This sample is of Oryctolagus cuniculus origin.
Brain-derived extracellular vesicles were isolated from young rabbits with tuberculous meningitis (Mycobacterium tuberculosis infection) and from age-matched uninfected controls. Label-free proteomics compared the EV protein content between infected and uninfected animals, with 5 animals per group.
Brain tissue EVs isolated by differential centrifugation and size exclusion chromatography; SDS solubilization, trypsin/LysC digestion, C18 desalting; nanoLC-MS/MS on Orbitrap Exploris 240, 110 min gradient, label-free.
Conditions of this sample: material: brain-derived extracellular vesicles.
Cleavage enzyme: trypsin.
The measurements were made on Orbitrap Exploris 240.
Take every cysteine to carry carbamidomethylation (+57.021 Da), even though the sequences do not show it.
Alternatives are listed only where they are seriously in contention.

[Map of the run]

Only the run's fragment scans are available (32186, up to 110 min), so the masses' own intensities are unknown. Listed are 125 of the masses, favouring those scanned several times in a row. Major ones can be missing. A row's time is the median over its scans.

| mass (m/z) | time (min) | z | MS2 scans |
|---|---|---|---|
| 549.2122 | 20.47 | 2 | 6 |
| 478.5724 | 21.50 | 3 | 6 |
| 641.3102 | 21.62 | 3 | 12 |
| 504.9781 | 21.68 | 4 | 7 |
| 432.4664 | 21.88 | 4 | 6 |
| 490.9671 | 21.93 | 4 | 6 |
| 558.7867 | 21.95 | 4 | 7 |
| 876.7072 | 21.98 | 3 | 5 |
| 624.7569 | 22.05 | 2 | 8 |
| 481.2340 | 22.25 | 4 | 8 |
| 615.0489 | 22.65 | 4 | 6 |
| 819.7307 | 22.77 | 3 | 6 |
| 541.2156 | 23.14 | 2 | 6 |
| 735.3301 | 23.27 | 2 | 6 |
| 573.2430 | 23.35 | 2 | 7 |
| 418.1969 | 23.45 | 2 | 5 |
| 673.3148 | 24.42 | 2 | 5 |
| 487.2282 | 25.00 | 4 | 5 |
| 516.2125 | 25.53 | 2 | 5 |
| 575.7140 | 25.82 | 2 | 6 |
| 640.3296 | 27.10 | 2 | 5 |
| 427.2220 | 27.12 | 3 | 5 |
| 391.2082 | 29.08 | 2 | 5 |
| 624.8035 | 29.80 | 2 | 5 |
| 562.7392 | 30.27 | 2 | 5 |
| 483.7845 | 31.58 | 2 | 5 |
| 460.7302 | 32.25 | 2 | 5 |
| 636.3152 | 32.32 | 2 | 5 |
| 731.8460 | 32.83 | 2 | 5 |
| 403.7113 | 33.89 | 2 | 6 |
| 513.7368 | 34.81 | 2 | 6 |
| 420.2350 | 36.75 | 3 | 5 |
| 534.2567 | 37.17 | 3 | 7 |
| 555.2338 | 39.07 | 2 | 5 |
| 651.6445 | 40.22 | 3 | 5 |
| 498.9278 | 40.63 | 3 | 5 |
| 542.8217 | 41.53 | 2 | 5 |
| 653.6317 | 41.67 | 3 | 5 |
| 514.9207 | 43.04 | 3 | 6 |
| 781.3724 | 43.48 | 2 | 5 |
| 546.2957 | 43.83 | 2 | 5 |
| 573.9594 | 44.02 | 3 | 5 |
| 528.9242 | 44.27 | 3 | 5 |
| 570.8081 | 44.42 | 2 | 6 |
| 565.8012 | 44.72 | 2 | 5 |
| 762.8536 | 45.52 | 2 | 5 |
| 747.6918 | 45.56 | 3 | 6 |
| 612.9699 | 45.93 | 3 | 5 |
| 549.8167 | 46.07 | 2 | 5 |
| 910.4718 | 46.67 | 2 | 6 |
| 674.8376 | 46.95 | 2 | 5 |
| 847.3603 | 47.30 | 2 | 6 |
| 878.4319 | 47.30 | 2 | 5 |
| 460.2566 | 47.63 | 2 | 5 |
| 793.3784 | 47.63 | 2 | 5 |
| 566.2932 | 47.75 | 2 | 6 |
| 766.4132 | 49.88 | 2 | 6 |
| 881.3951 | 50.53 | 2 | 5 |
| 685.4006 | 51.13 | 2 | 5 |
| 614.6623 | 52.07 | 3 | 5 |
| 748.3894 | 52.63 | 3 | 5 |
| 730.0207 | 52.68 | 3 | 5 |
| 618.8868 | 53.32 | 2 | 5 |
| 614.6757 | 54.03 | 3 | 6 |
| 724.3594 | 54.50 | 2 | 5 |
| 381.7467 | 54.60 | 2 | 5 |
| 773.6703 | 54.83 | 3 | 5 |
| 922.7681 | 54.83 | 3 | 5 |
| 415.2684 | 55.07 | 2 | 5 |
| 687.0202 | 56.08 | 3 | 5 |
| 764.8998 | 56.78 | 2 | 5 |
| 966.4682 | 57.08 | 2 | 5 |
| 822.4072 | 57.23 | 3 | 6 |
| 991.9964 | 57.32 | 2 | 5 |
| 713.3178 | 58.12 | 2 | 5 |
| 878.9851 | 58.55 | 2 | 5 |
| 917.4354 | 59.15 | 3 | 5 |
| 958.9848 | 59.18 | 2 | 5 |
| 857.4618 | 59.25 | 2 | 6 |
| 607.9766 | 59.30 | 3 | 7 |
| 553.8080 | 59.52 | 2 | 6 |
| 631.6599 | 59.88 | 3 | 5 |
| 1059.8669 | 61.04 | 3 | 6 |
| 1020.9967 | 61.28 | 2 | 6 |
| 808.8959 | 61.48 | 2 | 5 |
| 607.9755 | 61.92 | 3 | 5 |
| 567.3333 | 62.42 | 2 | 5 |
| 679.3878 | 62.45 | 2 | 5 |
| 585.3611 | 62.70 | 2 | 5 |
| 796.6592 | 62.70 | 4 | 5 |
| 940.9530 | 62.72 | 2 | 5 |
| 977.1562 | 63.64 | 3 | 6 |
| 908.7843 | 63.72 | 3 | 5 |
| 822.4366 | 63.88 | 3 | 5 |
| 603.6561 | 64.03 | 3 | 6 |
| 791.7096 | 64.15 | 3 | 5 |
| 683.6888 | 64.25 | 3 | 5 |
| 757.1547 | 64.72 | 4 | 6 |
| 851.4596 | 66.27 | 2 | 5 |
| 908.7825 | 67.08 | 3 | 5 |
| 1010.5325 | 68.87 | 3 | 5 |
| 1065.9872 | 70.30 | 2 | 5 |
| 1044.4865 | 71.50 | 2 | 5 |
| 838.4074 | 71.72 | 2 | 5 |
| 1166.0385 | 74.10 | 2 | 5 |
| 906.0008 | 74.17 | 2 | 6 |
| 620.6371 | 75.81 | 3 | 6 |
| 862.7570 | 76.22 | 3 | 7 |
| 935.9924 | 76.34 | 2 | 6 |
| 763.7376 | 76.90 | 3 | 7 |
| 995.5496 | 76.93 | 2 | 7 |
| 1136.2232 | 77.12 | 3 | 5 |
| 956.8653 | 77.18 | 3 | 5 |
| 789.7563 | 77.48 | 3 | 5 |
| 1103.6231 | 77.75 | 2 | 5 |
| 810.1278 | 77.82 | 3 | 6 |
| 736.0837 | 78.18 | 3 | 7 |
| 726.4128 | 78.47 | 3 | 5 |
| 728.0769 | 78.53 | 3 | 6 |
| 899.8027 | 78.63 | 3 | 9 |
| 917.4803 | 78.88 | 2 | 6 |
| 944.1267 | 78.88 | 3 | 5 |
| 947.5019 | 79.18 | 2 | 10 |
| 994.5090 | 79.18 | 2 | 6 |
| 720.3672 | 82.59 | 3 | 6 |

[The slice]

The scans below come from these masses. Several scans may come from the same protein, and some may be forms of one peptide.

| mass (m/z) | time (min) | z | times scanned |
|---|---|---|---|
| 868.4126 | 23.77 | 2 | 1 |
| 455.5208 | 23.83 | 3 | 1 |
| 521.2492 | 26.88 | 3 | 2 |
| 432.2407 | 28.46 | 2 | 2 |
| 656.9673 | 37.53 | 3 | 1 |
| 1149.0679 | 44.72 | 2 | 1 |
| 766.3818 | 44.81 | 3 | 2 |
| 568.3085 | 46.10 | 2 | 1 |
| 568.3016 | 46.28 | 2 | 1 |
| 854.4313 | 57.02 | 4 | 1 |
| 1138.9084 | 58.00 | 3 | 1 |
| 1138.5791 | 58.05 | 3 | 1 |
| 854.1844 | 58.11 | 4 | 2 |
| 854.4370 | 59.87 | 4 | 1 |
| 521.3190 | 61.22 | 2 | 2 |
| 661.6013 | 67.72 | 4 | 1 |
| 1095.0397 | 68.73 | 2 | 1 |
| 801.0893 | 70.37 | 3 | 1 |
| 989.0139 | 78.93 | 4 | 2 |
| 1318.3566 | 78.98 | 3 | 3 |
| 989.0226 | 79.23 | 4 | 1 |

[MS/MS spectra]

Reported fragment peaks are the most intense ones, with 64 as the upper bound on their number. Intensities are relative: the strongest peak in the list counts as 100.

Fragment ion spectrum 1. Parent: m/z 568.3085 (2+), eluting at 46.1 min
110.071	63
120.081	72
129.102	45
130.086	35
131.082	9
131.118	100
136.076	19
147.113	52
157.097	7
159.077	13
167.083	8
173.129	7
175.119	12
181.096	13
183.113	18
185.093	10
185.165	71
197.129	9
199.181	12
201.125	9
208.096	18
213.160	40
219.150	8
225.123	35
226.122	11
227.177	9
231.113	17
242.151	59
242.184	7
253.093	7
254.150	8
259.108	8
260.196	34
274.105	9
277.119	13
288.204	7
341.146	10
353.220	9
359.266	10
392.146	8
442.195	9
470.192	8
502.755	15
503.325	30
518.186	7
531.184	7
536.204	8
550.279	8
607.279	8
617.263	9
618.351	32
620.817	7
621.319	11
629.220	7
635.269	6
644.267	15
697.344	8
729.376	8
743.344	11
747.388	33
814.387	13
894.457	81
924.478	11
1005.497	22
Peak labels: 894.457 (y8), 120.081 (imm F), 185.165 (internal VL-CO), 242.151 (b2), 147.113 (y1), 129.102 (y1-H2O), 213.160 (internal VL), 225.123 (b2-NH3), 130.086 (y1-NH3), 260.196 (y2), 747.388 (y7), 618.351 (y6), 503.325 (y5), 1005.497 (y9-NH3), 502.755 (y9-H2O++), 277.119 (internal FE), 359.266 (y3), 259.108 (internal FE-H2O), 392.146 (internal FED), 729.376 (y7-H2O)
Best candidate: LQFEDGSVLK (0.90)

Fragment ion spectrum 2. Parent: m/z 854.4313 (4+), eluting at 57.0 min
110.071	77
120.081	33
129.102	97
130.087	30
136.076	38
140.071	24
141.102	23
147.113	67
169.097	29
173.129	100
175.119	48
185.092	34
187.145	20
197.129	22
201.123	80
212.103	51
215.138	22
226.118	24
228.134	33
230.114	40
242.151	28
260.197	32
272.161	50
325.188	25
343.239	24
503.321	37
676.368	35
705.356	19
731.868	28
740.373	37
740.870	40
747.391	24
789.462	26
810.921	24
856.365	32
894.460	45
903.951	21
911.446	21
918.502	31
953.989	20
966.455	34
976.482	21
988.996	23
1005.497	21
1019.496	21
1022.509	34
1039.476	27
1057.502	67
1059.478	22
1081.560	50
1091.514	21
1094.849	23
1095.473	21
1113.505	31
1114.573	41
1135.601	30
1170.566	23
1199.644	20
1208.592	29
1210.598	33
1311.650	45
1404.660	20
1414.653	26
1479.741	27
Relative to scan 1, this peptide measures about 2279.09 Da heavier. Shared peaks include scan 1's y1, y2, y5, y7 and y8.
Peak labels: 129.102 (y1-H2O), 110.071 (imm H), 147.113 (y1), 212.103 (b2-H2O), 272.161 (internal TIG), 894.460 (y8), 230.114 (b2), 503.321 (y5), 1022.509 (y9), 120.081 (imm F), 260.197 (y2), 130.087 (y1-NH3), 1135.601 (y10), 242.151 (internal AVA), 325.188 (b3-H2O), 747.391 (y7), 810.921 (y14++), 988.996 (y18++), 1170.566 (b12-H2O), 215.138 (y4-NH3++), 1019.496 (b29+++), 903.951 (y16++), 1005.497 (y9-NH3), 705.356 (y19+++)
Best candidate: QTIGNSCGTVGLIHAVAN[Deamidated]NQDKLQFEDGSVLK (0.70) / QTIGNSCGTVGLIHAVANN[Deamidated]QDKLQFEDGSVLK (0.10) / something unlisted (0.20)
Localization is not certain.

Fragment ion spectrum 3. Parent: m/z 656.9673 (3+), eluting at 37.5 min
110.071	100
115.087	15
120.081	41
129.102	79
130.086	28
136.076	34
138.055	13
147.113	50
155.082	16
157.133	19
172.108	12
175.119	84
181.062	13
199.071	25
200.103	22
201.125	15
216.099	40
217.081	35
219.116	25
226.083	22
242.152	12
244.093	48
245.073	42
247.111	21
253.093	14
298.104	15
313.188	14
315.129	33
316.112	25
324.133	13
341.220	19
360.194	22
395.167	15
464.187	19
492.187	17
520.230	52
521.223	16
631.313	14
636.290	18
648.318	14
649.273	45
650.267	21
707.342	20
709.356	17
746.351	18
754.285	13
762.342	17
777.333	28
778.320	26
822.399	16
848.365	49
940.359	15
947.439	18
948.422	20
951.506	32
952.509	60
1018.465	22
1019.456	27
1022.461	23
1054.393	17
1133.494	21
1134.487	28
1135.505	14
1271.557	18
Peak labels: 110.071 (imm H), 175.119 (y1), 520.230 (y4), 848.365 (y7), 649.273 (y5), 245.073 (b2), 217.081 (a2), 315.129 (internal QEG), 1134.487 (y10 13C), 777.333 (y6), 316.112 (b3), 1022.461 (b10), 1018.465 (y9), 1133.494 (y10), 947.439 (y8), 762.342 (y14-NH3++), 298.104 (b3-H2O), 395.167 (internal AAHD), 313.188 (internal AIQ), 242.152 (internal AVA)
Best candidate: N[Deamidated]EAIQAAHDAVAQEGQCR (0.70) / NEAIQ[Deamidated]AAHDAVAQEGQCR (0.15)
Localization is not certain.

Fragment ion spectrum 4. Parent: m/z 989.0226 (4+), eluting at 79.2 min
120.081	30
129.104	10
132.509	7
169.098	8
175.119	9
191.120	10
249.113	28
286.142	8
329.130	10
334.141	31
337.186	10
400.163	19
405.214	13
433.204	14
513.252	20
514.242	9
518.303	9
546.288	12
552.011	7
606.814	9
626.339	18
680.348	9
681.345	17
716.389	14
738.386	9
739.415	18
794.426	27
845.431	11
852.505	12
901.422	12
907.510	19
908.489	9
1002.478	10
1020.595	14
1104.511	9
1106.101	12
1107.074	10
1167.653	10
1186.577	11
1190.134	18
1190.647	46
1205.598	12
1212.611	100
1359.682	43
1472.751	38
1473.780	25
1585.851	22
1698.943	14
Peak labels: 1212.611 (y10), 1359.682 (y11), 1472.751 (y12), 334.141 (b3), 120.081 (imm F), 1585.851 (y13), 513.252 (internal PACAL), 400.163 (internal APAC), 1190.134 (y21++), 1698.943 (y14), 433.204 (b4), 716.389 (b7), 405.214 (a4), 901.422 (y7), 546.288 (b5), 1106.101 (y19++), 845.431 (b8), 1186.577 (b11-H2O), 191.120 (a2), 337.186 (internal PAPA), 329.130 (internal PAC), 1002.478 (y8), 680.348 (y11++), 606.814 (y10++), 175.119 (y1), 286.142 (internal ADV), 169.098 (internal PA)
Best candidate: FADVLGLEEETLGTVPAPACALLLLFPLTAQHENFR (0.90)

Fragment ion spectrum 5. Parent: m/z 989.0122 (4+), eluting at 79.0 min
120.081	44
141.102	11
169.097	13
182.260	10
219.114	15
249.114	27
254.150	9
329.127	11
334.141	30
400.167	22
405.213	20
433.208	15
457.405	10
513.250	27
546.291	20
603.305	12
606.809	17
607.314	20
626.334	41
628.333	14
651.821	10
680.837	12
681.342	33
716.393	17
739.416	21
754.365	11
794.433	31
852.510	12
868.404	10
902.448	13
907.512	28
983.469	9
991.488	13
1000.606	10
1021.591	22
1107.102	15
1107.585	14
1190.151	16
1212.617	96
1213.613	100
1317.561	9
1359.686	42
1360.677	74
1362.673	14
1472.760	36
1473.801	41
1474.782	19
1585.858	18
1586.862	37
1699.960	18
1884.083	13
The same precursor as scan 4 and at about the same time. Recurring here: that scan's b5, b7, y10, y10++, y11, y12, y13 and y21++.
Peak labels: 1213.613 (y10 13C), 1212.617 (y10), 120.081 (imm F), 1359.686 (y11), 626.334 (internal PACALL), 1472.760 (y12), 334.141 (b3), 513.250 (internal PACAL), 400.167 (internal APAC), 405.213 (a4), 546.291 (b5), 607.314 (y10++ 13C), 1585.858 (y13), 606.809 (y10++), 716.393 (b7), 1190.151 (y21++), 219.114 (b2), 433.208 (b4), 603.305 (b6), 329.127 (internal PAC)
Best candidate: FADVLGLEEETLGTVPAPACALLLLFPLTAQHENFR (0.90)

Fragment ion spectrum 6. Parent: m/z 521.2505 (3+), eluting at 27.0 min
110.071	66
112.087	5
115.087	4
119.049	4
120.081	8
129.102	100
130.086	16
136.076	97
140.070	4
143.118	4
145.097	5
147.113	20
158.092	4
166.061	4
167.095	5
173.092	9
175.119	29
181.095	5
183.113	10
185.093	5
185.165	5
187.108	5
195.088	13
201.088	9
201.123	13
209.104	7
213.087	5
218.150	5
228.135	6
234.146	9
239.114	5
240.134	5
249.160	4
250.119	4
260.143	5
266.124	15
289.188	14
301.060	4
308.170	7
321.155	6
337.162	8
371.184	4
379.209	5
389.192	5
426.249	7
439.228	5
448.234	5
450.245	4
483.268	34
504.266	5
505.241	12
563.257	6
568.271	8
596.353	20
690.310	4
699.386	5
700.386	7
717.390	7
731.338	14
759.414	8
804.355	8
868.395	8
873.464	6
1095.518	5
Peak labels: 136.076 (imm Y), 110.071 (imm H), 175.119 (y1), 731.338 (y5), 201.123 (a2), 868.395 (y6), 568.271 (y4), 563.257 (b5-H2O), 321.155 (y2-NH3), 112.087 (imm R-NH3), 439.228 (y3), 1095.518 (y8), 158.092 (y1-NH3)
Best candidate: EVTHNIHYETYR (0.99)

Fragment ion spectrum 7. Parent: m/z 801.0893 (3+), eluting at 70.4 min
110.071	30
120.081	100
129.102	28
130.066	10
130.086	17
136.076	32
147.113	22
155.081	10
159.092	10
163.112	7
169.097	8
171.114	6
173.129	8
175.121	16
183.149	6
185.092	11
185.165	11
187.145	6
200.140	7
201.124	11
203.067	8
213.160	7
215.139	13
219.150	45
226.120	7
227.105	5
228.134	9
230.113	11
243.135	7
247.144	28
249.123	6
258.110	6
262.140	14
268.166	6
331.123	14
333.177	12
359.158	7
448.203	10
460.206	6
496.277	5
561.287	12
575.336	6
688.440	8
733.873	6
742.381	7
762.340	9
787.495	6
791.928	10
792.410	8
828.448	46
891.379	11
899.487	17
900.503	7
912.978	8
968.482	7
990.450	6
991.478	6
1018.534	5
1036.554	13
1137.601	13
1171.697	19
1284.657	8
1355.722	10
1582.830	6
Peak labels: 120.081 (imm F), 828.448 (y8), 219.150 (a2), 110.071 (imm H), 129.102 (y1-H2O), 247.144 (b2), 147.113 (y1), 899.487 (y9), 130.086 (y1-NH3), 262.140 (y2), 1036.554 (y10), 215.139 (internal EL-CO), 1137.601 (y11), 333.177 (y3), 561.287 (y5), 185.165 (internal LV-CO), 230.113 (internal TQ), 448.203 (y4), 791.928 (y15++), 228.134 (internal VQ), 169.097 (internal AP), 1284.657 (y12), 912.978 (y17++), 243.135 (internal EL), 359.158 (internal TQE), 968.482 (y18-NH3++), 213.160 (internal LV), 742.381 (y14++), 200.140 (internal VQ-CO), 1582.830 (y15), 268.166 (internal PAV), 171.114 (internal AV), 258.110 (internal QE), 460.206 (internal TTQE), 733.873 (y14-NH3++), 249.123 (internal FT), 1018.534 (y10-H2O), 496.277 (internal PAVLD)
Best candidate: VFTTQELVQAFTHAPAVLDADK (0.99)

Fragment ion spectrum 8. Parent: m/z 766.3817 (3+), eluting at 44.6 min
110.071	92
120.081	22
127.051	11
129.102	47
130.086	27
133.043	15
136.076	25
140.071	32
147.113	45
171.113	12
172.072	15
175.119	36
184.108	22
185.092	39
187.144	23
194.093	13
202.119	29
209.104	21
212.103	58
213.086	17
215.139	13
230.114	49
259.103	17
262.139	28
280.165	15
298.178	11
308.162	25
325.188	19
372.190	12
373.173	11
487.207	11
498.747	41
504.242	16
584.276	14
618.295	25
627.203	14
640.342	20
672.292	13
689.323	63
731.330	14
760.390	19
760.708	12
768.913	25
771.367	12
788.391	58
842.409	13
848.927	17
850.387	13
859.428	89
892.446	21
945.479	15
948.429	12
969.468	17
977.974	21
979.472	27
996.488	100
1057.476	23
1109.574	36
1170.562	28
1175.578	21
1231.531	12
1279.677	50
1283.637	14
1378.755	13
Peak labels: 996.488 (y9), 110.071 (imm H), 859.428 (y8), 689.323 (y6), 212.103 (b2-H2O), 788.391 (y7), 1279.677 (y12), 230.114 (b2), 129.102 (y1-H2O), 147.113 (y1), 498.747 (y9++), 1109.574 (y10), 202.119 (a2), 262.139 (y2), 1170.562 (b12-H2O), 130.086 (y1-NH3), 768.913 (y15++), 1057.476 (b11-H2O), 187.144 (internal TI-CO), 209.104 (internal HA), 977.974 (y19++), 892.446 (y17++), 640.342 (y12++), 325.188 (b3-H2O), 213.086 (b2-NH3), 969.468 (y19-NH3++), 848.927 (y16++), 259.103 (internal GNS), 504.242 (y4), 172.072 (internal GN), 945.479 (b19-H2O++), 133.043 (imm C(cam)), 1283.637 (b13-H2O), 215.139 (internal TI), 672.292 (y6-NH3), 842.409 (y8-NH3), 1378.755 (y13), 372.190 (y3-H2O), 171.113 (internal IG), 771.367 (y7-NH3), 760.708 (prec-NH3+++), 373.173 (y3-NH3)
Best candidate: QTIGNSCGTVGLIHAVANNQDK (0.99)

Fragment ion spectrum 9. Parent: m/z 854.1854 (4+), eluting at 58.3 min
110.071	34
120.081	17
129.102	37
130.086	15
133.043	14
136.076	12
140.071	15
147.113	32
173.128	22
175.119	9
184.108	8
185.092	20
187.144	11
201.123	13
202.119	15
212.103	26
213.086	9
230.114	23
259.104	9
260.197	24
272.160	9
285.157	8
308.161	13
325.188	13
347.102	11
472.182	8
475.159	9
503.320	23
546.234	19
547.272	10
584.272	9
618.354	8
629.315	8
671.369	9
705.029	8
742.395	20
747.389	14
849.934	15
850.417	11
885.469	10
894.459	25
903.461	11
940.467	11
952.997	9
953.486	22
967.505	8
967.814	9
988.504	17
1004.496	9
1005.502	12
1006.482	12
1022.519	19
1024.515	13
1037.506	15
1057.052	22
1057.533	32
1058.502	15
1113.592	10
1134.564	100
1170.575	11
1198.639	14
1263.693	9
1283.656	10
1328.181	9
Compared with scan 8, this peptide measures about 1116.59 Da heavier. Recurring here: scan 8's b2 and y1. Moved by the same mass, divided by the ion's charge: scan 8's y9++ to 1057.052 (y19++ here), y12++ to 1198.639 (y22++ here).
Peak labels: 129.102 (y1-H2O), 110.071 (imm H), 147.113 (y1), 212.103 (b2-H2O), 894.459 (y8), 260.197 (y2), 230.114 (b2), 503.320 (y5), 173.128 (internal TV-CO), 1057.052 (y19++), 1022.519 (y9), 988.504 (y18++), 120.081 (imm F), 130.086 (y1-NH3), 202.119 (a2), 849.934 (prec-NH3++++), 747.389 (y7), 133.043 (imm C(cam)), 1198.639 (y22++), 1024.515 (y29+++), 325.188 (b3-H2O), 201.123 (internal TV), 1005.502 (y28+++), 903.461 (y16++), 1170.575 (b12-H2O), 1113.592 (y20++), 1283.656 (b13-H2O), 259.104 (internal GNS), 584.272 (b6-NH3), 1263.693 (y11), 952.997 (y17++), 213.086 (b2-NH3), 272.160 (internal TIG), 1004.496 (y9-H2O), 472.182 (internal NNQD), 618.354 (y6), 967.505 (y27+++), 705.029 (y19+++), 285.157 (internal IGN)
Best candidate: QTIGNSCGTVGLIHAVANNQDKLQFEDGSVLK (0.99)
Likely co-fragmented peptide: CEGAGVPPPAFEWYK (2+, m/z 854.39): 347.102 (b3), 475.159 (b5), 1037.506 (y8), 1134.564 (y9)

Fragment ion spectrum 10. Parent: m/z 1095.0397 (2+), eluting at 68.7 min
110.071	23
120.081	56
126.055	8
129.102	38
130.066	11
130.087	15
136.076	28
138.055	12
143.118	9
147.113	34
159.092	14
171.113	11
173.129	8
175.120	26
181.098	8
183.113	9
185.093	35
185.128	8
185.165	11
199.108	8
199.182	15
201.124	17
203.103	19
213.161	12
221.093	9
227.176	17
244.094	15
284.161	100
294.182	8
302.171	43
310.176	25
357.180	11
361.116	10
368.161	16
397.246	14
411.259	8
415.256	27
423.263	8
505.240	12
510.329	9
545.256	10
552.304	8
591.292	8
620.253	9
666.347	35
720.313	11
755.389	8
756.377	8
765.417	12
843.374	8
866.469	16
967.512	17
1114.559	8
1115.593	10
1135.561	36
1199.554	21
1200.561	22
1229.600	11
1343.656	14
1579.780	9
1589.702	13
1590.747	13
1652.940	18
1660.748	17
Peak labels: none made
Best candidate: no peptide assigned

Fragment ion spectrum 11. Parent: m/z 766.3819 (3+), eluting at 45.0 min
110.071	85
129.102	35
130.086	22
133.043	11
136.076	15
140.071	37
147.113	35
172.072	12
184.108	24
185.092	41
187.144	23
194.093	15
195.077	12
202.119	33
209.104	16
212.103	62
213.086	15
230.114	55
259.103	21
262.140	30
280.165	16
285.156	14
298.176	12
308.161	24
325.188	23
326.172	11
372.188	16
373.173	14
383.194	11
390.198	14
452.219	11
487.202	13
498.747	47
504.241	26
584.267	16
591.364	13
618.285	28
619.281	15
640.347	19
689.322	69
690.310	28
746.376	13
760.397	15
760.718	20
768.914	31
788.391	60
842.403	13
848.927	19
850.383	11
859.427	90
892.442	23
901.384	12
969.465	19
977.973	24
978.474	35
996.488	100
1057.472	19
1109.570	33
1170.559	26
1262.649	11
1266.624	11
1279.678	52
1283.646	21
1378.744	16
Same precursor as scan 8 and at about the same time. Shared peaks include that scan's y10, y12, y12++, y13, y15++, y16++, y17++ and y19++.
Peak labels: 996.488 (y9), 859.427 (y8), 110.071 (imm H), 689.322 (y6), 212.103 (b2-H2O), 788.391 (y7), 230.114 (b2), 1279.678 (y12), 498.747 (y9++), 129.102 (y1-H2O), 147.113 (y1), 978.474 (y9-H2O), 1109.570 (y10), 202.119 (a2), 768.914 (y15++), 262.140 (y2), 618.285 (y5), 1170.559 (b12-H2O), 504.241 (y4), 977.973 (y19++), 892.442 (y17++), 325.188 (b3-H2O), 130.086 (y1-NH3), 259.103 (internal GNS), 1283.646 (b13-H2O), 848.927 (y16++), 640.347 (y12++), 969.465 (y19-NH3++), 1057.472 (b11-H2O), 209.104 (internal HA), 372.188 (y3-H2O), 584.267 (b6-NH3), 1378.744 (y13), 213.086 (b2-NH3), 760.397 (y15-NH3++), 373.173 (y3-NH3), 390.198 (y3), 285.156 (internal IGN), 842.403 (y8-NH3), 746.376 (b15-H2O++), 172.072 (internal GN), 901.384 (b9-H2O), 326.172 (b3-NH3), 133.043 (imm C(cam)), 1262.649 (y12-NH3), 383.194 (b4-NH3)
Best candidate: QTIGNSCGTVGLIHAVANNQDK (0.99)

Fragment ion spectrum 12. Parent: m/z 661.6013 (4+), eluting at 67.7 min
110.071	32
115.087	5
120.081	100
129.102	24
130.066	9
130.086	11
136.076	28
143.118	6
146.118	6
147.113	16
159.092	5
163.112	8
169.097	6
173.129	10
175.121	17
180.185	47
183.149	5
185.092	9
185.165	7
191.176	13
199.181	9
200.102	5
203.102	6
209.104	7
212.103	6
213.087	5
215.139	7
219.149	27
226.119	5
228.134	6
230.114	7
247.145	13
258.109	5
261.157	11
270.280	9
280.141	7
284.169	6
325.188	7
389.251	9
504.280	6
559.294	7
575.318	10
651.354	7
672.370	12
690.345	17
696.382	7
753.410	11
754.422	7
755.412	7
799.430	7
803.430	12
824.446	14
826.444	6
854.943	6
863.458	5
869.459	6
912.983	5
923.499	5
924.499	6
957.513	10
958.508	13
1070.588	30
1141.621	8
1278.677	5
Against scan 7, the neutral mass is about 242.13 Da heavier. The peaks in common include scan 7's b2 and y1. Moved by the same mass: that scan's y2 to 504.280 (y5 here), y3 to 575.318 (y6 here), y4 to 690.345 (y7 here), y5 to 803.430 (y8 here), y8 to 1070.588 (y11 here).
Peak labels: 120.081 (imm F), 110.071 (imm H), 1070.588 (y11), 219.149 (a2), 129.102 (y1-H2O), 690.345 (y7), 147.113 (y1), 247.145 (b2), 803.430 (y8), 261.157 (y3), 130.086 (y1-NH3), 575.318 (y6), 389.251 (y4), 185.092 (internal TT-H2O), 1141.621 (y12), 325.188 (y10+++), 230.114 (internal TQ), 799.430 (y16++), 209.104 (internal HA), 559.294 (b5-H2O), 854.943 (y17-NH3++), 212.103 (internal TQ-H2O), 228.134 (internal VQ), 504.280 (y5), 169.097 (internal AP), 203.102 (internal TT), 863.458 (y17++), 258.109 (internal QE), 200.102 (internal QA), 1278.677 (y13), 912.983 (y18++)
Best candidate: VFTTQELVQAFTHAPAVLDADKGGK (0.99)
Likely co-fragmented peptide: IPNIYAIGDVVAGPMLAHK (3+, m/z 660.36): 672.370 (b6), 753.410 (y7), 824.446 (y8), 957.513 (b9)

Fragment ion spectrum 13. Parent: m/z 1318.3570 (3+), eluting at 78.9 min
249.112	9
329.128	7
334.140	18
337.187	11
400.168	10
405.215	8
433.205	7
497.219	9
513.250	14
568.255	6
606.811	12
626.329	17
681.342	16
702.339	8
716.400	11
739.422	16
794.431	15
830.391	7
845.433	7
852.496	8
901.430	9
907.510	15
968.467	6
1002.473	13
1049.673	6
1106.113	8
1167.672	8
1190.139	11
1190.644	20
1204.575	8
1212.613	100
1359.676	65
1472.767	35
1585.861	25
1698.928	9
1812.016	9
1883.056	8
The same neutral mass as scan 4, at another charge and at about the same time. Recurring here: that scan's y8, y10, y10++, y11, y12, y13, y14 and y21++.
Peak labels: 1212.613 (y10), 1359.676 (y11), 1472.767 (y12), 1585.861 (y13), 1190.644 (y21++ 13C), 334.140 (b3), 626.329 (internal PACALL), 513.250 (internal PACAL), 1002.473 (y8), 606.811 (y10++), 1190.139 (y21++), 337.187 (internal PAPA), 716.400 (b7), 400.168 (internal APAC), 497.219 (internal PAPAC), 1698.928 (y14), 901.430 (y7), 1812.016 (y15), 1883.056 (y16), 405.215 (a4), 702.339 (y5), 1204.575 (b11), 329.128 (internal PAC), 830.391 (y6), 845.433 (b8), 433.205 (b4), 568.255 (internal PAPACA)
Best candidate: FADVLGLEEETLGTVPAPACALLLLFPLTAQHENFR (0.90)

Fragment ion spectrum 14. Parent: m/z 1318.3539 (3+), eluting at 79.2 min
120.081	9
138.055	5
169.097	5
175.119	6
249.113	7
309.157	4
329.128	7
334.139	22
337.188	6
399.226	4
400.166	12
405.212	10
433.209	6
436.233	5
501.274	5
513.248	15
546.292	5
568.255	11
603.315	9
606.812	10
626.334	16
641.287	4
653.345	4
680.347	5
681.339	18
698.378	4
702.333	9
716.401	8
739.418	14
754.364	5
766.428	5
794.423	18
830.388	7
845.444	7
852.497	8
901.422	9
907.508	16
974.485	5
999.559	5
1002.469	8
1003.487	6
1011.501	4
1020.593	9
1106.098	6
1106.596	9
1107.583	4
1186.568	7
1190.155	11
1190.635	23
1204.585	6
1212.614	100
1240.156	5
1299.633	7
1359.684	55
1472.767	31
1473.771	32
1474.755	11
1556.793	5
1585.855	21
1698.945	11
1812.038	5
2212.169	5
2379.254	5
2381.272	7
Same precursor as scan 13 and at about the same time. Shared peaks include scan 13's y10, y10++, y11, y12, y13, y14, y15 and y21++.
Peak labels: 1212.614 (y10), 1359.684 (y11), 1473.771 (y12 13C), 1472.767 (y12), 334.139 (b3), 1585.855 (y13), 626.334 (internal PACALL), 513.248 (internal PACAL), 400.166 (internal APAC), 1190.155 (y21++), 1698.945 (y14), 568.255 (internal PAPACA), 606.812 (y10++), 405.212 (a4), 1106.596 (y19++ 13C), 603.315 (b6), 901.422 (y7), 702.333 (y5), 120.081 (imm F), 716.401 (b7), 1002.469 (y8), 1299.633 (b12-H2O), 830.388 (y6), 1186.568 (b11-H2O), 845.444 (b8), 329.128 (internal PAC), 433.209 (b4), 337.188 (internal PAPA), 1106.098 (y19++), 175.119 (y1), 1204.585 (b11), 680.347 (y11++), 546.292 (b5), 169.097 (internal PA), 2379.254 (y21), 1812.038 (y15), 1556.793 (b15-H2O), 974.485 (b9), 436.233 (y3), 698.378 (b7-H2O), 399.226 (internal ADVL)
Best candidate: FADVLGLEEETLGTVPAPACALLLLFPLTAQHENFR (0.99)

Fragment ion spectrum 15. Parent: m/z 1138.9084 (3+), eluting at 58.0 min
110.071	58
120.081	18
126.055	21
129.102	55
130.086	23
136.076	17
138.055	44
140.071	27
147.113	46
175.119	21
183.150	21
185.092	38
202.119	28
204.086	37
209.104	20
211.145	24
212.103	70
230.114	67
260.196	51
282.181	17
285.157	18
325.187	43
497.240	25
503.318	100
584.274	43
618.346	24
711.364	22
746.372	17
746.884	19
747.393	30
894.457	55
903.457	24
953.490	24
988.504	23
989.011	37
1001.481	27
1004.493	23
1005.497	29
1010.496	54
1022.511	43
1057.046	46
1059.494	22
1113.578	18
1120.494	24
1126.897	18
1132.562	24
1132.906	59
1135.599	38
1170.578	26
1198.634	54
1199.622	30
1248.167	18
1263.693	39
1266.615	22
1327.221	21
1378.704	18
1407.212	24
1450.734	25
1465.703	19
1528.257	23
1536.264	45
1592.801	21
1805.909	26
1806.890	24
Peak labels: 503.318 (y5), 212.103 (b2-H2O), 230.114 (b2), 1132.906 (prec-NH3+++), 110.071 (imm H), 894.457 (y8), 129.102 (y1-H2O), 1198.634 (y22++), 260.196 (y2), 1057.046 (y19++), 147.113 (y1), 1536.264 (y29++), 1022.511 (y9), 325.187 (b3-H2O), 584.274 (b6-NH3), 1263.693 (y11), 1135.599 (y10), 989.011 (y18++ 13C), 747.393 (y7), 1005.497 (y9-NH3), 202.119 (a2), 1805.909 (y16), 1450.734 (y27++), 497.240 (b5-NH3), 1407.212 (y26++), 618.346 (y6), 1132.562 (prec-H2O+++), 903.457 (y16++), 1004.493 (y9-H2O), 988.504 (y18++), 130.086 (y1-NH3), 1592.801 (y30++), 209.104 (internal HA), 1248.167 (y23++), 1113.578 (y20++), 285.157 (internal IGN), 120.081 (imm F), 746.372 (b15-H2O++)
Best candidate: QTIGNSCGTVGLIHAVANNQDKLQFEDGSVLK picked at isotope +1 (0.99)

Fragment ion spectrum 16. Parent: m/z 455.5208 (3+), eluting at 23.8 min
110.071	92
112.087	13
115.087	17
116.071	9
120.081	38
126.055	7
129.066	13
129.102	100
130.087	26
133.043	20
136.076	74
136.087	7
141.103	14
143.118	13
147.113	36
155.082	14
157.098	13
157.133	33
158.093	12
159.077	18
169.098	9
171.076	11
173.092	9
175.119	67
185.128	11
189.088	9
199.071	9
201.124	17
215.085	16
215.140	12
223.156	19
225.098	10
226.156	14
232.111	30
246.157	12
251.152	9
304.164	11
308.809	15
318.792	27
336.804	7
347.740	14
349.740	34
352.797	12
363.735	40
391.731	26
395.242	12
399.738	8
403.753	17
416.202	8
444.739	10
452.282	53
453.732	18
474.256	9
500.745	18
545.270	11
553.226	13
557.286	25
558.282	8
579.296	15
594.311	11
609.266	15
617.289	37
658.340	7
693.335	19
Peak labels: 110.071 (imm H), 175.119 (y1), 120.081 (imm F), 232.111 (a2), 133.043 (a1), 693.335 (y5), 579.296 (y4), 112.087 (imm R-NH3), 553.226 (y8++), 158.093 (y1-NH3), 304.164 (y2)
Best candidate: CVCDHNFQER (0.99)

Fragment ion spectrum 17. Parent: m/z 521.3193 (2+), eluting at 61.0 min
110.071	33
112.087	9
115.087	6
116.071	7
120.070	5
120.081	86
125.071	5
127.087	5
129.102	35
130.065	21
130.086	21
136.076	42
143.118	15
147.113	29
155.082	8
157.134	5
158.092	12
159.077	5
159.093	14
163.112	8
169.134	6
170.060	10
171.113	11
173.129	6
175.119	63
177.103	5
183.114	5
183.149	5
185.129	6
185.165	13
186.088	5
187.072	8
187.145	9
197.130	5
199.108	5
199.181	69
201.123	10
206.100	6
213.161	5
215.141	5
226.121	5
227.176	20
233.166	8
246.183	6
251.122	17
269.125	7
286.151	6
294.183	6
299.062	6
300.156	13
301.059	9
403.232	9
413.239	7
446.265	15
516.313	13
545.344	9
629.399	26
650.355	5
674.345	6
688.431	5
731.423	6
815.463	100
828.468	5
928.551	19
Peak labels: 815.463 (y7), 199.181 (a2), 175.119 (y1), 629.399 (y5), 227.176 (b2), 928.551 (y8), 300.156 (internal LGE), 516.313 (y4), 158.092 (y1-NH3), 112.087 (imm R-NH3), 403.232 (y3), 413.239 (b4)
Best candidate: LLGELLLDR (0.85) / LLGELILDR (0.10)
I/L variants: identical fragment masses.

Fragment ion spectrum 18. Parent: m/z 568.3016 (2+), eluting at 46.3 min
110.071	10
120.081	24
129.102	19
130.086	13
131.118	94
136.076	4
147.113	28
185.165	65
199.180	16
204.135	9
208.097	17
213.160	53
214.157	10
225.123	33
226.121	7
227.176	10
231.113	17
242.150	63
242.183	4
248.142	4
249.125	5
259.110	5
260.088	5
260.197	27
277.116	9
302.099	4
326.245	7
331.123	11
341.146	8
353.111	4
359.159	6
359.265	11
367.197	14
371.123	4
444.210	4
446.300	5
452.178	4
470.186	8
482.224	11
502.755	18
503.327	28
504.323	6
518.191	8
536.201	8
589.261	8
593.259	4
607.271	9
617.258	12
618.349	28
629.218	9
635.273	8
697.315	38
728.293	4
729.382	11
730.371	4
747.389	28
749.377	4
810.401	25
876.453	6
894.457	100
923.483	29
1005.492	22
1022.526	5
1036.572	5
Same precursor as scan 1 and at about the same time. Shared peaks include that scan's b2, y1, y2, y3, y6, y7 and y8.
Peak labels: 894.457 (y8), 242.150 (b2), 225.123 (b2-NH3), 147.113 (y1), 747.389 (y7), 618.349 (y6), 260.197 (y2), 120.081 (imm F), 1005.492 (y9-NH3), 129.102 (y1-H2O), 502.755 (y9-H2O++), 130.086 (y1-NH3), 729.382 (y7-H2O), 359.265 (y3), 214.157 (a2), 277.116 (internal FE), 359.159 (internal DGSV), 876.453 (y8-H2O), 260.088 (internal DGS), 259.110 (internal FE-H2O), 446.300 (y4), 249.125 (internal FE-CO), 1022.526 (y9), 302.099 (internal EDG)
Best candidate: LQFEDGSVLK (0.99)
Likely co-fragmented peptide: VLLLSQDYGK (2+, m/z 568.32): 204.135 (y2), 213.160 (b2), 326.245 (b3), 367.197 (y3), 482.224 (y4), 697.315 (y6), 810.401 (y7), 923.483 (y8), 1036.572 (y9)

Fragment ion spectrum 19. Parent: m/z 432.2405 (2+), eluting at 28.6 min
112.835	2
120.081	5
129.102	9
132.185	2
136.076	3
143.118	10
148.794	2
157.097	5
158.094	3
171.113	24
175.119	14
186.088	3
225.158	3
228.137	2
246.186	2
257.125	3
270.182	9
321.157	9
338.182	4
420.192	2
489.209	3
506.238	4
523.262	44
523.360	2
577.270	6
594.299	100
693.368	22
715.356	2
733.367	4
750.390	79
Peak labels: 594.299 (y5), 750.390 (y7), 523.262 (y4), 171.113 (b2), 693.368 (y6), 175.119 (y1), 143.118 (a2), 270.182 (b3), 129.102 (internal GV-CO), 321.157 (y2-NH3), 577.270 (y5-NH3), 157.097 (internal GV), 338.182 (y2), 733.367 (y7-NH3), 506.238 (y4-NH3), 186.088 (internal GQ), 257.125 (internal AGQ), 158.094 (y1-NH3), 136.076 (imm Y), 228.137 (internal GVA)
Best candidate: LGVAGQYR (0.99)

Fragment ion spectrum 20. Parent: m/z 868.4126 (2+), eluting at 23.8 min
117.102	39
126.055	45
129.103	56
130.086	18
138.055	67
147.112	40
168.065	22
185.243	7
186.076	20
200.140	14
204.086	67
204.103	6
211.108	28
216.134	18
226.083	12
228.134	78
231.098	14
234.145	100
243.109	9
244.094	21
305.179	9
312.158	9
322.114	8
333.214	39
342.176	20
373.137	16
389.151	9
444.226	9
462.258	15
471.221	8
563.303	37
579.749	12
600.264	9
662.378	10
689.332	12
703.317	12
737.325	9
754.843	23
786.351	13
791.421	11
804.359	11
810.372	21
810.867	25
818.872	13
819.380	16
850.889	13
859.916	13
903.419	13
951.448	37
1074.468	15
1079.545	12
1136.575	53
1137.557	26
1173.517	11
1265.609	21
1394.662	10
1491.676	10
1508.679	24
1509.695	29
Peak labels: 234.145 (y2), 228.134 (b2), 129.103 (y1-H2O), 1136.575 (y10), 147.112 (y1), 333.214 (y3), 951.448 (y8), 563.303 (y5), 1509.695 (y13 13C), 211.108 (b2-NH3), 810.867 (y14-NH3++ 13C), 1508.679 (y13), 754.843 (y13++), 244.094 (internal NE), 1265.609 (y11), 810.372 (y14-NH3++), 342.176 (b3), 216.134 (y2-H2O), 130.086 (y1-NH3), 819.380 (y14++ 13C), 373.137 (internal NEE), 1074.468 (b9), 462.258 (y4), 231.098 (internal TE), 200.140 (a2), 786.351 (b14-H2O++), 818.872 (y14++), 1079.545 (y9), 226.083 (internal NE-H2O), 791.421 (y7), 1173.517 (b10), 662.378 (y6), 1491.676 (y13-NH3), 1394.662 (y12), 389.151 (internal CEV), 600.264 (b5), 243.109 (internal QN), 471.221 (b4)
Best candidate: VQNEEGKCEVTEVSK (0.99)

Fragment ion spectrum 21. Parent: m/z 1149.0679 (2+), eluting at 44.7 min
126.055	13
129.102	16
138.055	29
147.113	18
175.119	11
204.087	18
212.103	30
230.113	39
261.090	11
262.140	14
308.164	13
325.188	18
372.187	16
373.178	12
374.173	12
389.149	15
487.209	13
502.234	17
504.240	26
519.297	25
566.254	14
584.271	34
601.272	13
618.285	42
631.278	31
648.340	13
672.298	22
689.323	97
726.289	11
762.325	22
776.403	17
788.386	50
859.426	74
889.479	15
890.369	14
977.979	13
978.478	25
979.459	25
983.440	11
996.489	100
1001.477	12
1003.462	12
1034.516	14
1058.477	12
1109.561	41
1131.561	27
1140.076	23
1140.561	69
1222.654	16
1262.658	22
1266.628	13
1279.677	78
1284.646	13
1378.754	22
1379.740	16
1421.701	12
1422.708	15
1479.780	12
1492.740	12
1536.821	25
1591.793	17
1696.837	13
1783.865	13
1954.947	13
Same neutral mass as scan 8, in a different charge state and at about the same time. Shared peaks include scan 8's y6, y7, y8, y9, y10, y12, y13 and y19++.
Peak labels: 996.489 (y9), 689.323 (y6), 1279.677 (y12), 859.426 (y8), 1140.561 (prec-NH3++), 788.386 (y7), 618.285 (y5), 1109.561 (y10), 230.113 (b2), 584.271 (b6-NH3), 212.103 (b2-H2O), 504.240 (y4), 979.459 (y9-NH3), 978.478 (y9-H2O), 1536.821 (y15), 1140.076 (prec-H2O++), 1378.754 (y13), 672.298 (y6-NH3), 1262.658 (y12-NH3), 147.113 (y1), 325.188 (b3-H2O), 1591.793 (b16-NH3), 372.187 (y3-H2O), 129.102 (y1-H2O), 1222.654 (y11), 1422.708 (b14-NH3 13C), 262.140 (y2), 1034.516 (y20++), 487.209 (y4-NH3), 1954.947 (y19), 1783.865 (y17), 1284.646 (b13-NH3), 1696.837 (y16), 977.979 (y19++), 1421.701 (b14-NH3), 373.178 (y3-NH3), 1492.740 (b15-NH3), 1479.780 (y14)
Best candidate: QTIGNSCGTVGLIHAVANNQDK (0.99)

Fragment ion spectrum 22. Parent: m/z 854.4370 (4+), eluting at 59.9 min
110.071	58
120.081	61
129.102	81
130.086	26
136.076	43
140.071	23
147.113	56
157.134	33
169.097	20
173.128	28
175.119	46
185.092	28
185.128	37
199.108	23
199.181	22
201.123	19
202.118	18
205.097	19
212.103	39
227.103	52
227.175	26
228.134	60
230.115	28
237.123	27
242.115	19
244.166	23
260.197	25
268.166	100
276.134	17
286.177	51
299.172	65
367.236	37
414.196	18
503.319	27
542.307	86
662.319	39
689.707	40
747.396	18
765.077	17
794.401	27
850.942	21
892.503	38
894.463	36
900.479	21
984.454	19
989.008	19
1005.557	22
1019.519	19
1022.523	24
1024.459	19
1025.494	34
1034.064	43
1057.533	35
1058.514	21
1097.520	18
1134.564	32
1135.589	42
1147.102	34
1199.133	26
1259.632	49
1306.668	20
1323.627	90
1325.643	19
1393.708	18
Peak labels: 129.102 (y1-H2O), 120.081 (imm F), 110.071 (imm H), 147.113 (y1), 1135.589 (y10), 212.103 (b2-H2O), 894.463 (y8), 1057.533 (y19++), 230.115 (b2), 503.319 (y5), 1199.133 (y22++), 130.086 (y1-NH3), 260.197 (y2), 1022.523 (y9), 989.008 (y18++), 1325.643 (b25-H2O++), 747.396 (y7), 202.118 (a2)
Best candidate: QTIGNSCGTVGLIHAVANN[Deamidated]QDKLQFEDGSVLK (0.40) / QTIGNSCGTVGLIHAVAN[Deamidated]NQDKLQFEDGSVLK (0.35) / something unlisted (0.25)
Localization is not certain.

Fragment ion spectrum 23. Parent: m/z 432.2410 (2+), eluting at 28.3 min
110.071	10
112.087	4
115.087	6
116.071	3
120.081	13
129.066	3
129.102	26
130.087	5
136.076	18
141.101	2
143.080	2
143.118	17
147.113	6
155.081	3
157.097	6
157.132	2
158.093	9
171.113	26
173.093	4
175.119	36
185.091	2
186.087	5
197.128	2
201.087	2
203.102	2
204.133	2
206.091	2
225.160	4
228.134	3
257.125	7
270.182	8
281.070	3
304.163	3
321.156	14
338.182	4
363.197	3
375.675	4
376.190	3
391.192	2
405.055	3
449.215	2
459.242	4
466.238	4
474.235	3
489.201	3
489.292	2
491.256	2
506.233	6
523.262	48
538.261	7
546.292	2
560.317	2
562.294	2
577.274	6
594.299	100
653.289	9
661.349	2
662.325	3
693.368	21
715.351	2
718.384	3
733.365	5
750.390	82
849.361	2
The same precursor as scan 19 and at about the same time. The peaks in common include scan 19's b2, b3, y1, y2, y4, y5, y6 and y7.
Peak labels: 594.299 (y5), 750.390 (y7), 523.262 (y4), 175.119 (y1), 171.113 (b2), 129.102 (internal GV-CO), 693.368 (y6), 136.076 (imm Y), 143.118 (a2), 321.156 (y2-NH3), 158.093 (y1-NH3), 270.182 (b3), 257.125 (internal AGQ), 577.274 (y5-NH3), 157.097 (internal GV), 506.233 (y4-NH3), 186.087 (internal GQ), 733.365 (y7-NH3), 338.182 (y2), 112.087 (imm R-NH3), 466.238 (y3), 129.066 (internal AG), 228.134 (internal GVA), 449.215 (y3-NH3)
Best candidate: LGVAGQYR (0.99)

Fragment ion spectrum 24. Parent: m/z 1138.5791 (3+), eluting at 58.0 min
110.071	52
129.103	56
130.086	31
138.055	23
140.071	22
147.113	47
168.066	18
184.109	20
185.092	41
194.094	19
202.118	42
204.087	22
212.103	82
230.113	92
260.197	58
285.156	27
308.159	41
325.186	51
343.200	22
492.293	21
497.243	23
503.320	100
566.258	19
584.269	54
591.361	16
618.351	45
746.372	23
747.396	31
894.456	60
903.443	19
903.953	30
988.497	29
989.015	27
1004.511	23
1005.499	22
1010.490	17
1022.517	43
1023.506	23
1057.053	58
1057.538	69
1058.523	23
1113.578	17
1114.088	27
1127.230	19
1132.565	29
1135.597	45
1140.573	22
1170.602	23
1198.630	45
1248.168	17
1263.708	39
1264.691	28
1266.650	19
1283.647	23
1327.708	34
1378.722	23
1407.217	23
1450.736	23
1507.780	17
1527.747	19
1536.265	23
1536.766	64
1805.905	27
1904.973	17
Same neutral mass as scan 9, in a different charge state and at about the same time. Shared peaks include that scan's y7, y8, y9, y11, y18++, y19++, y20++ and y22++.
Peak labels: 503.320 (y5), 230.113 (b2), 212.103 (b2-H2O), 1536.766 (y29++ 13C), 894.456 (y8), 260.197 (y2), 1057.053 (y19++), 129.103 (y1-H2O), 584.269 (b6-NH3), 110.071 (imm H), 325.186 (b3-H2O), 147.113 (y1), 1135.597 (y10), 1198.630 (y22++), 618.351 (y6), 1022.517 (y9), 202.118 (a2), 1263.708 (y11), 747.396 (y7), 130.086 (y1-NH3), 988.497 (y18++), 1132.565 (prec-H2O+++), 1114.088 (y20++ 13C), 285.156 (internal IGN), 1805.905 (y16), 1407.217 (y26++), 1450.736 (y27++), 1536.265 (y29++), 1378.722 (y12), 1283.647 (b13-H2O), 1004.511 (y9-H2O), 497.243 (b5-NH3), 746.372 (b15-H2O++), 343.200 (b3), 1005.499 (y9-NH3), 1527.747 (y29-NH3++), 1248.168 (y23++), 1904.973 (y17), 1113.578 (y20++)
Best candidate: QTIGNSCGTVGLIHAVANNQDKLQFEDGSVLK (0.99)

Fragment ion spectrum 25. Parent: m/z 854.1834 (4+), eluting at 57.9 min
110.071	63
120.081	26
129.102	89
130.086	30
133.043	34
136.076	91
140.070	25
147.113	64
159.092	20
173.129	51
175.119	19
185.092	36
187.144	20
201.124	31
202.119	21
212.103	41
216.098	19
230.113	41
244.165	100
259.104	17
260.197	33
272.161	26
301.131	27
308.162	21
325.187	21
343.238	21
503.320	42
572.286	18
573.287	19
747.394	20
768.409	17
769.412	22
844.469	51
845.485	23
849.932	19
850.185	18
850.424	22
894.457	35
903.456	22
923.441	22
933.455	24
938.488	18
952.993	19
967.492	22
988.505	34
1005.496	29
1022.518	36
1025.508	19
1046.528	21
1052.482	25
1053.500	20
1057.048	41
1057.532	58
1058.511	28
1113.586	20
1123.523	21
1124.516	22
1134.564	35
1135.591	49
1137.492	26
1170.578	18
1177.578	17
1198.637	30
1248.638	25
The same precursor as scan 9 and at about the same time. Recurring here: that scan's y16++, y17++, y18++, y19++, y20++, y22++, y27+++ and y28+++.
Peak labels: 129.102 (y1-H2O), 147.113 (y1), 110.071 (imm H), 1135.591 (y10), 503.320 (y5), 230.113 (b2), 1057.048 (y19++), 212.103 (b2-H2O), 1022.518 (y9), 894.457 (y8), 988.505 (y18++), 133.043 (imm C(cam)), 260.197 (y2), 1198.637 (y22++), 130.086 (y1-NH3), 1005.496 (y28+++), 120.081 (imm F), 272.161 (internal TIG), 903.456 (y16++), 967.492 (y27+++), 202.119 (a2), 325.187 (b3-H2O), 747.394 (y7), 1113.586 (y20++), 952.993 (y17++), 849.932 (prec-NH3++++), 938.488 (y26+++), 850.185 (prec-NH3++++ 13C), 259.104 (internal GNS)
Best candidate: QTIGNSCGTVGLIHAVANNQDKLQFEDGSVLK (0.99)

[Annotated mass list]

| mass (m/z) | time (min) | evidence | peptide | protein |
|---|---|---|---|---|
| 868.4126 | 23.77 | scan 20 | VQNEEGKCEVTEVSK | Activator of HSP90 ATPase activity 1 (G1SFE9) |
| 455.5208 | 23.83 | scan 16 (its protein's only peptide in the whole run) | CVCDHNFQER | LRP1B (rests on one peptide) |
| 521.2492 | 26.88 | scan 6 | EVTHNIHYETYR | SEPTIN3 |
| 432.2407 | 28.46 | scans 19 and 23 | LGVAGQYR | UCHL1 |
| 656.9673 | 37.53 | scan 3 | N[Deamidated]EAIQAAHDAVAQEGQCR (site uncertain) | UCHL1 |
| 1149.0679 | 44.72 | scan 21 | QTIGNSCGTVGLIHAVANNQDK | UCHL1 |
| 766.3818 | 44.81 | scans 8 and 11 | QTIGNSCGTVGLIHAVANNQDK | UCHL1 |
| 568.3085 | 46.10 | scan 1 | LQFEDGSVLK | UCHL1 |
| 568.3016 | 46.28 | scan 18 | LQFEDGSVLK | UCHL1 |
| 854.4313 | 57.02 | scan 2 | QTIGNSCGTVGLIHAVAN[Deamidated]NQDKLQFEDGSVLK (site uncertain) | UCHL1 |
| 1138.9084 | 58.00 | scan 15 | QTIGNSCGTVGLIHAVANNQDKLQFEDGSVLK picked at isotope +1 | UCHL1 |
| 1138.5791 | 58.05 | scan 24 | QTIGNSCGTVGLIHAVANNQDKLQFEDGSVLK | UCHL1 |
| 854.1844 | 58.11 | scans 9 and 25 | QTIGNSCGTVGLIHAVANNQDKLQFEDGSVLK | UCHL1 |
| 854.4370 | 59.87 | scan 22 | QTIGNSCGTVGLIHAVANN[Deamidated]QDKLQFEDGSVLK (only a guess) | UCHL1, if the peptide is right |
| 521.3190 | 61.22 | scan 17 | LLGELLLDR | CAB39 |
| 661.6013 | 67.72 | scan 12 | VFTTQELVQAFTHAPAVLDADKGGK | Activator of HSP90 ATPase activity 1 (G1SFE9) |
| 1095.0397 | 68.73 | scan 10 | no label | - |
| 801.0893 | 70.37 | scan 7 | VFTTQELVQAFTHAPAVLDADK | Activator of HSP90 ATPase activity 1 (G1SFE9) |
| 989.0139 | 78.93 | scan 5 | FADVLGLEEETLGTVPAPACALLLLFPLTAQHENFR | UCHL1 |
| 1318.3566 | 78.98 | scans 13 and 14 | FADVLGLEEETLGTVPAPACALLLLFPLTAQHENFR | UCHL1 |
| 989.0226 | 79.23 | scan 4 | FADVLGLEEETLGTVPAPACALLLLFPLTAQHENFR | UCHL1 |

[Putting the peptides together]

- Scans 1, 2, 3, 4, 5, 8, 9, 11, 13, 14, 15, 18, 19, 21, 23, 24 and 25: 6 peptides of Ubiquitin carboxyl-terminal hydrolase (UCHL1, G1TIZ1). These scans cover residues 20-63, 84-115 and 136-153 of its 223 residues. Scan 22 may belong here too.
- Scans 7, 12 and 20: 3 peptides of Activator of HSP90 ATPase activity 1 (G1SFE9). These scans cover residues 49-63 and 225-249 of its 335 residues.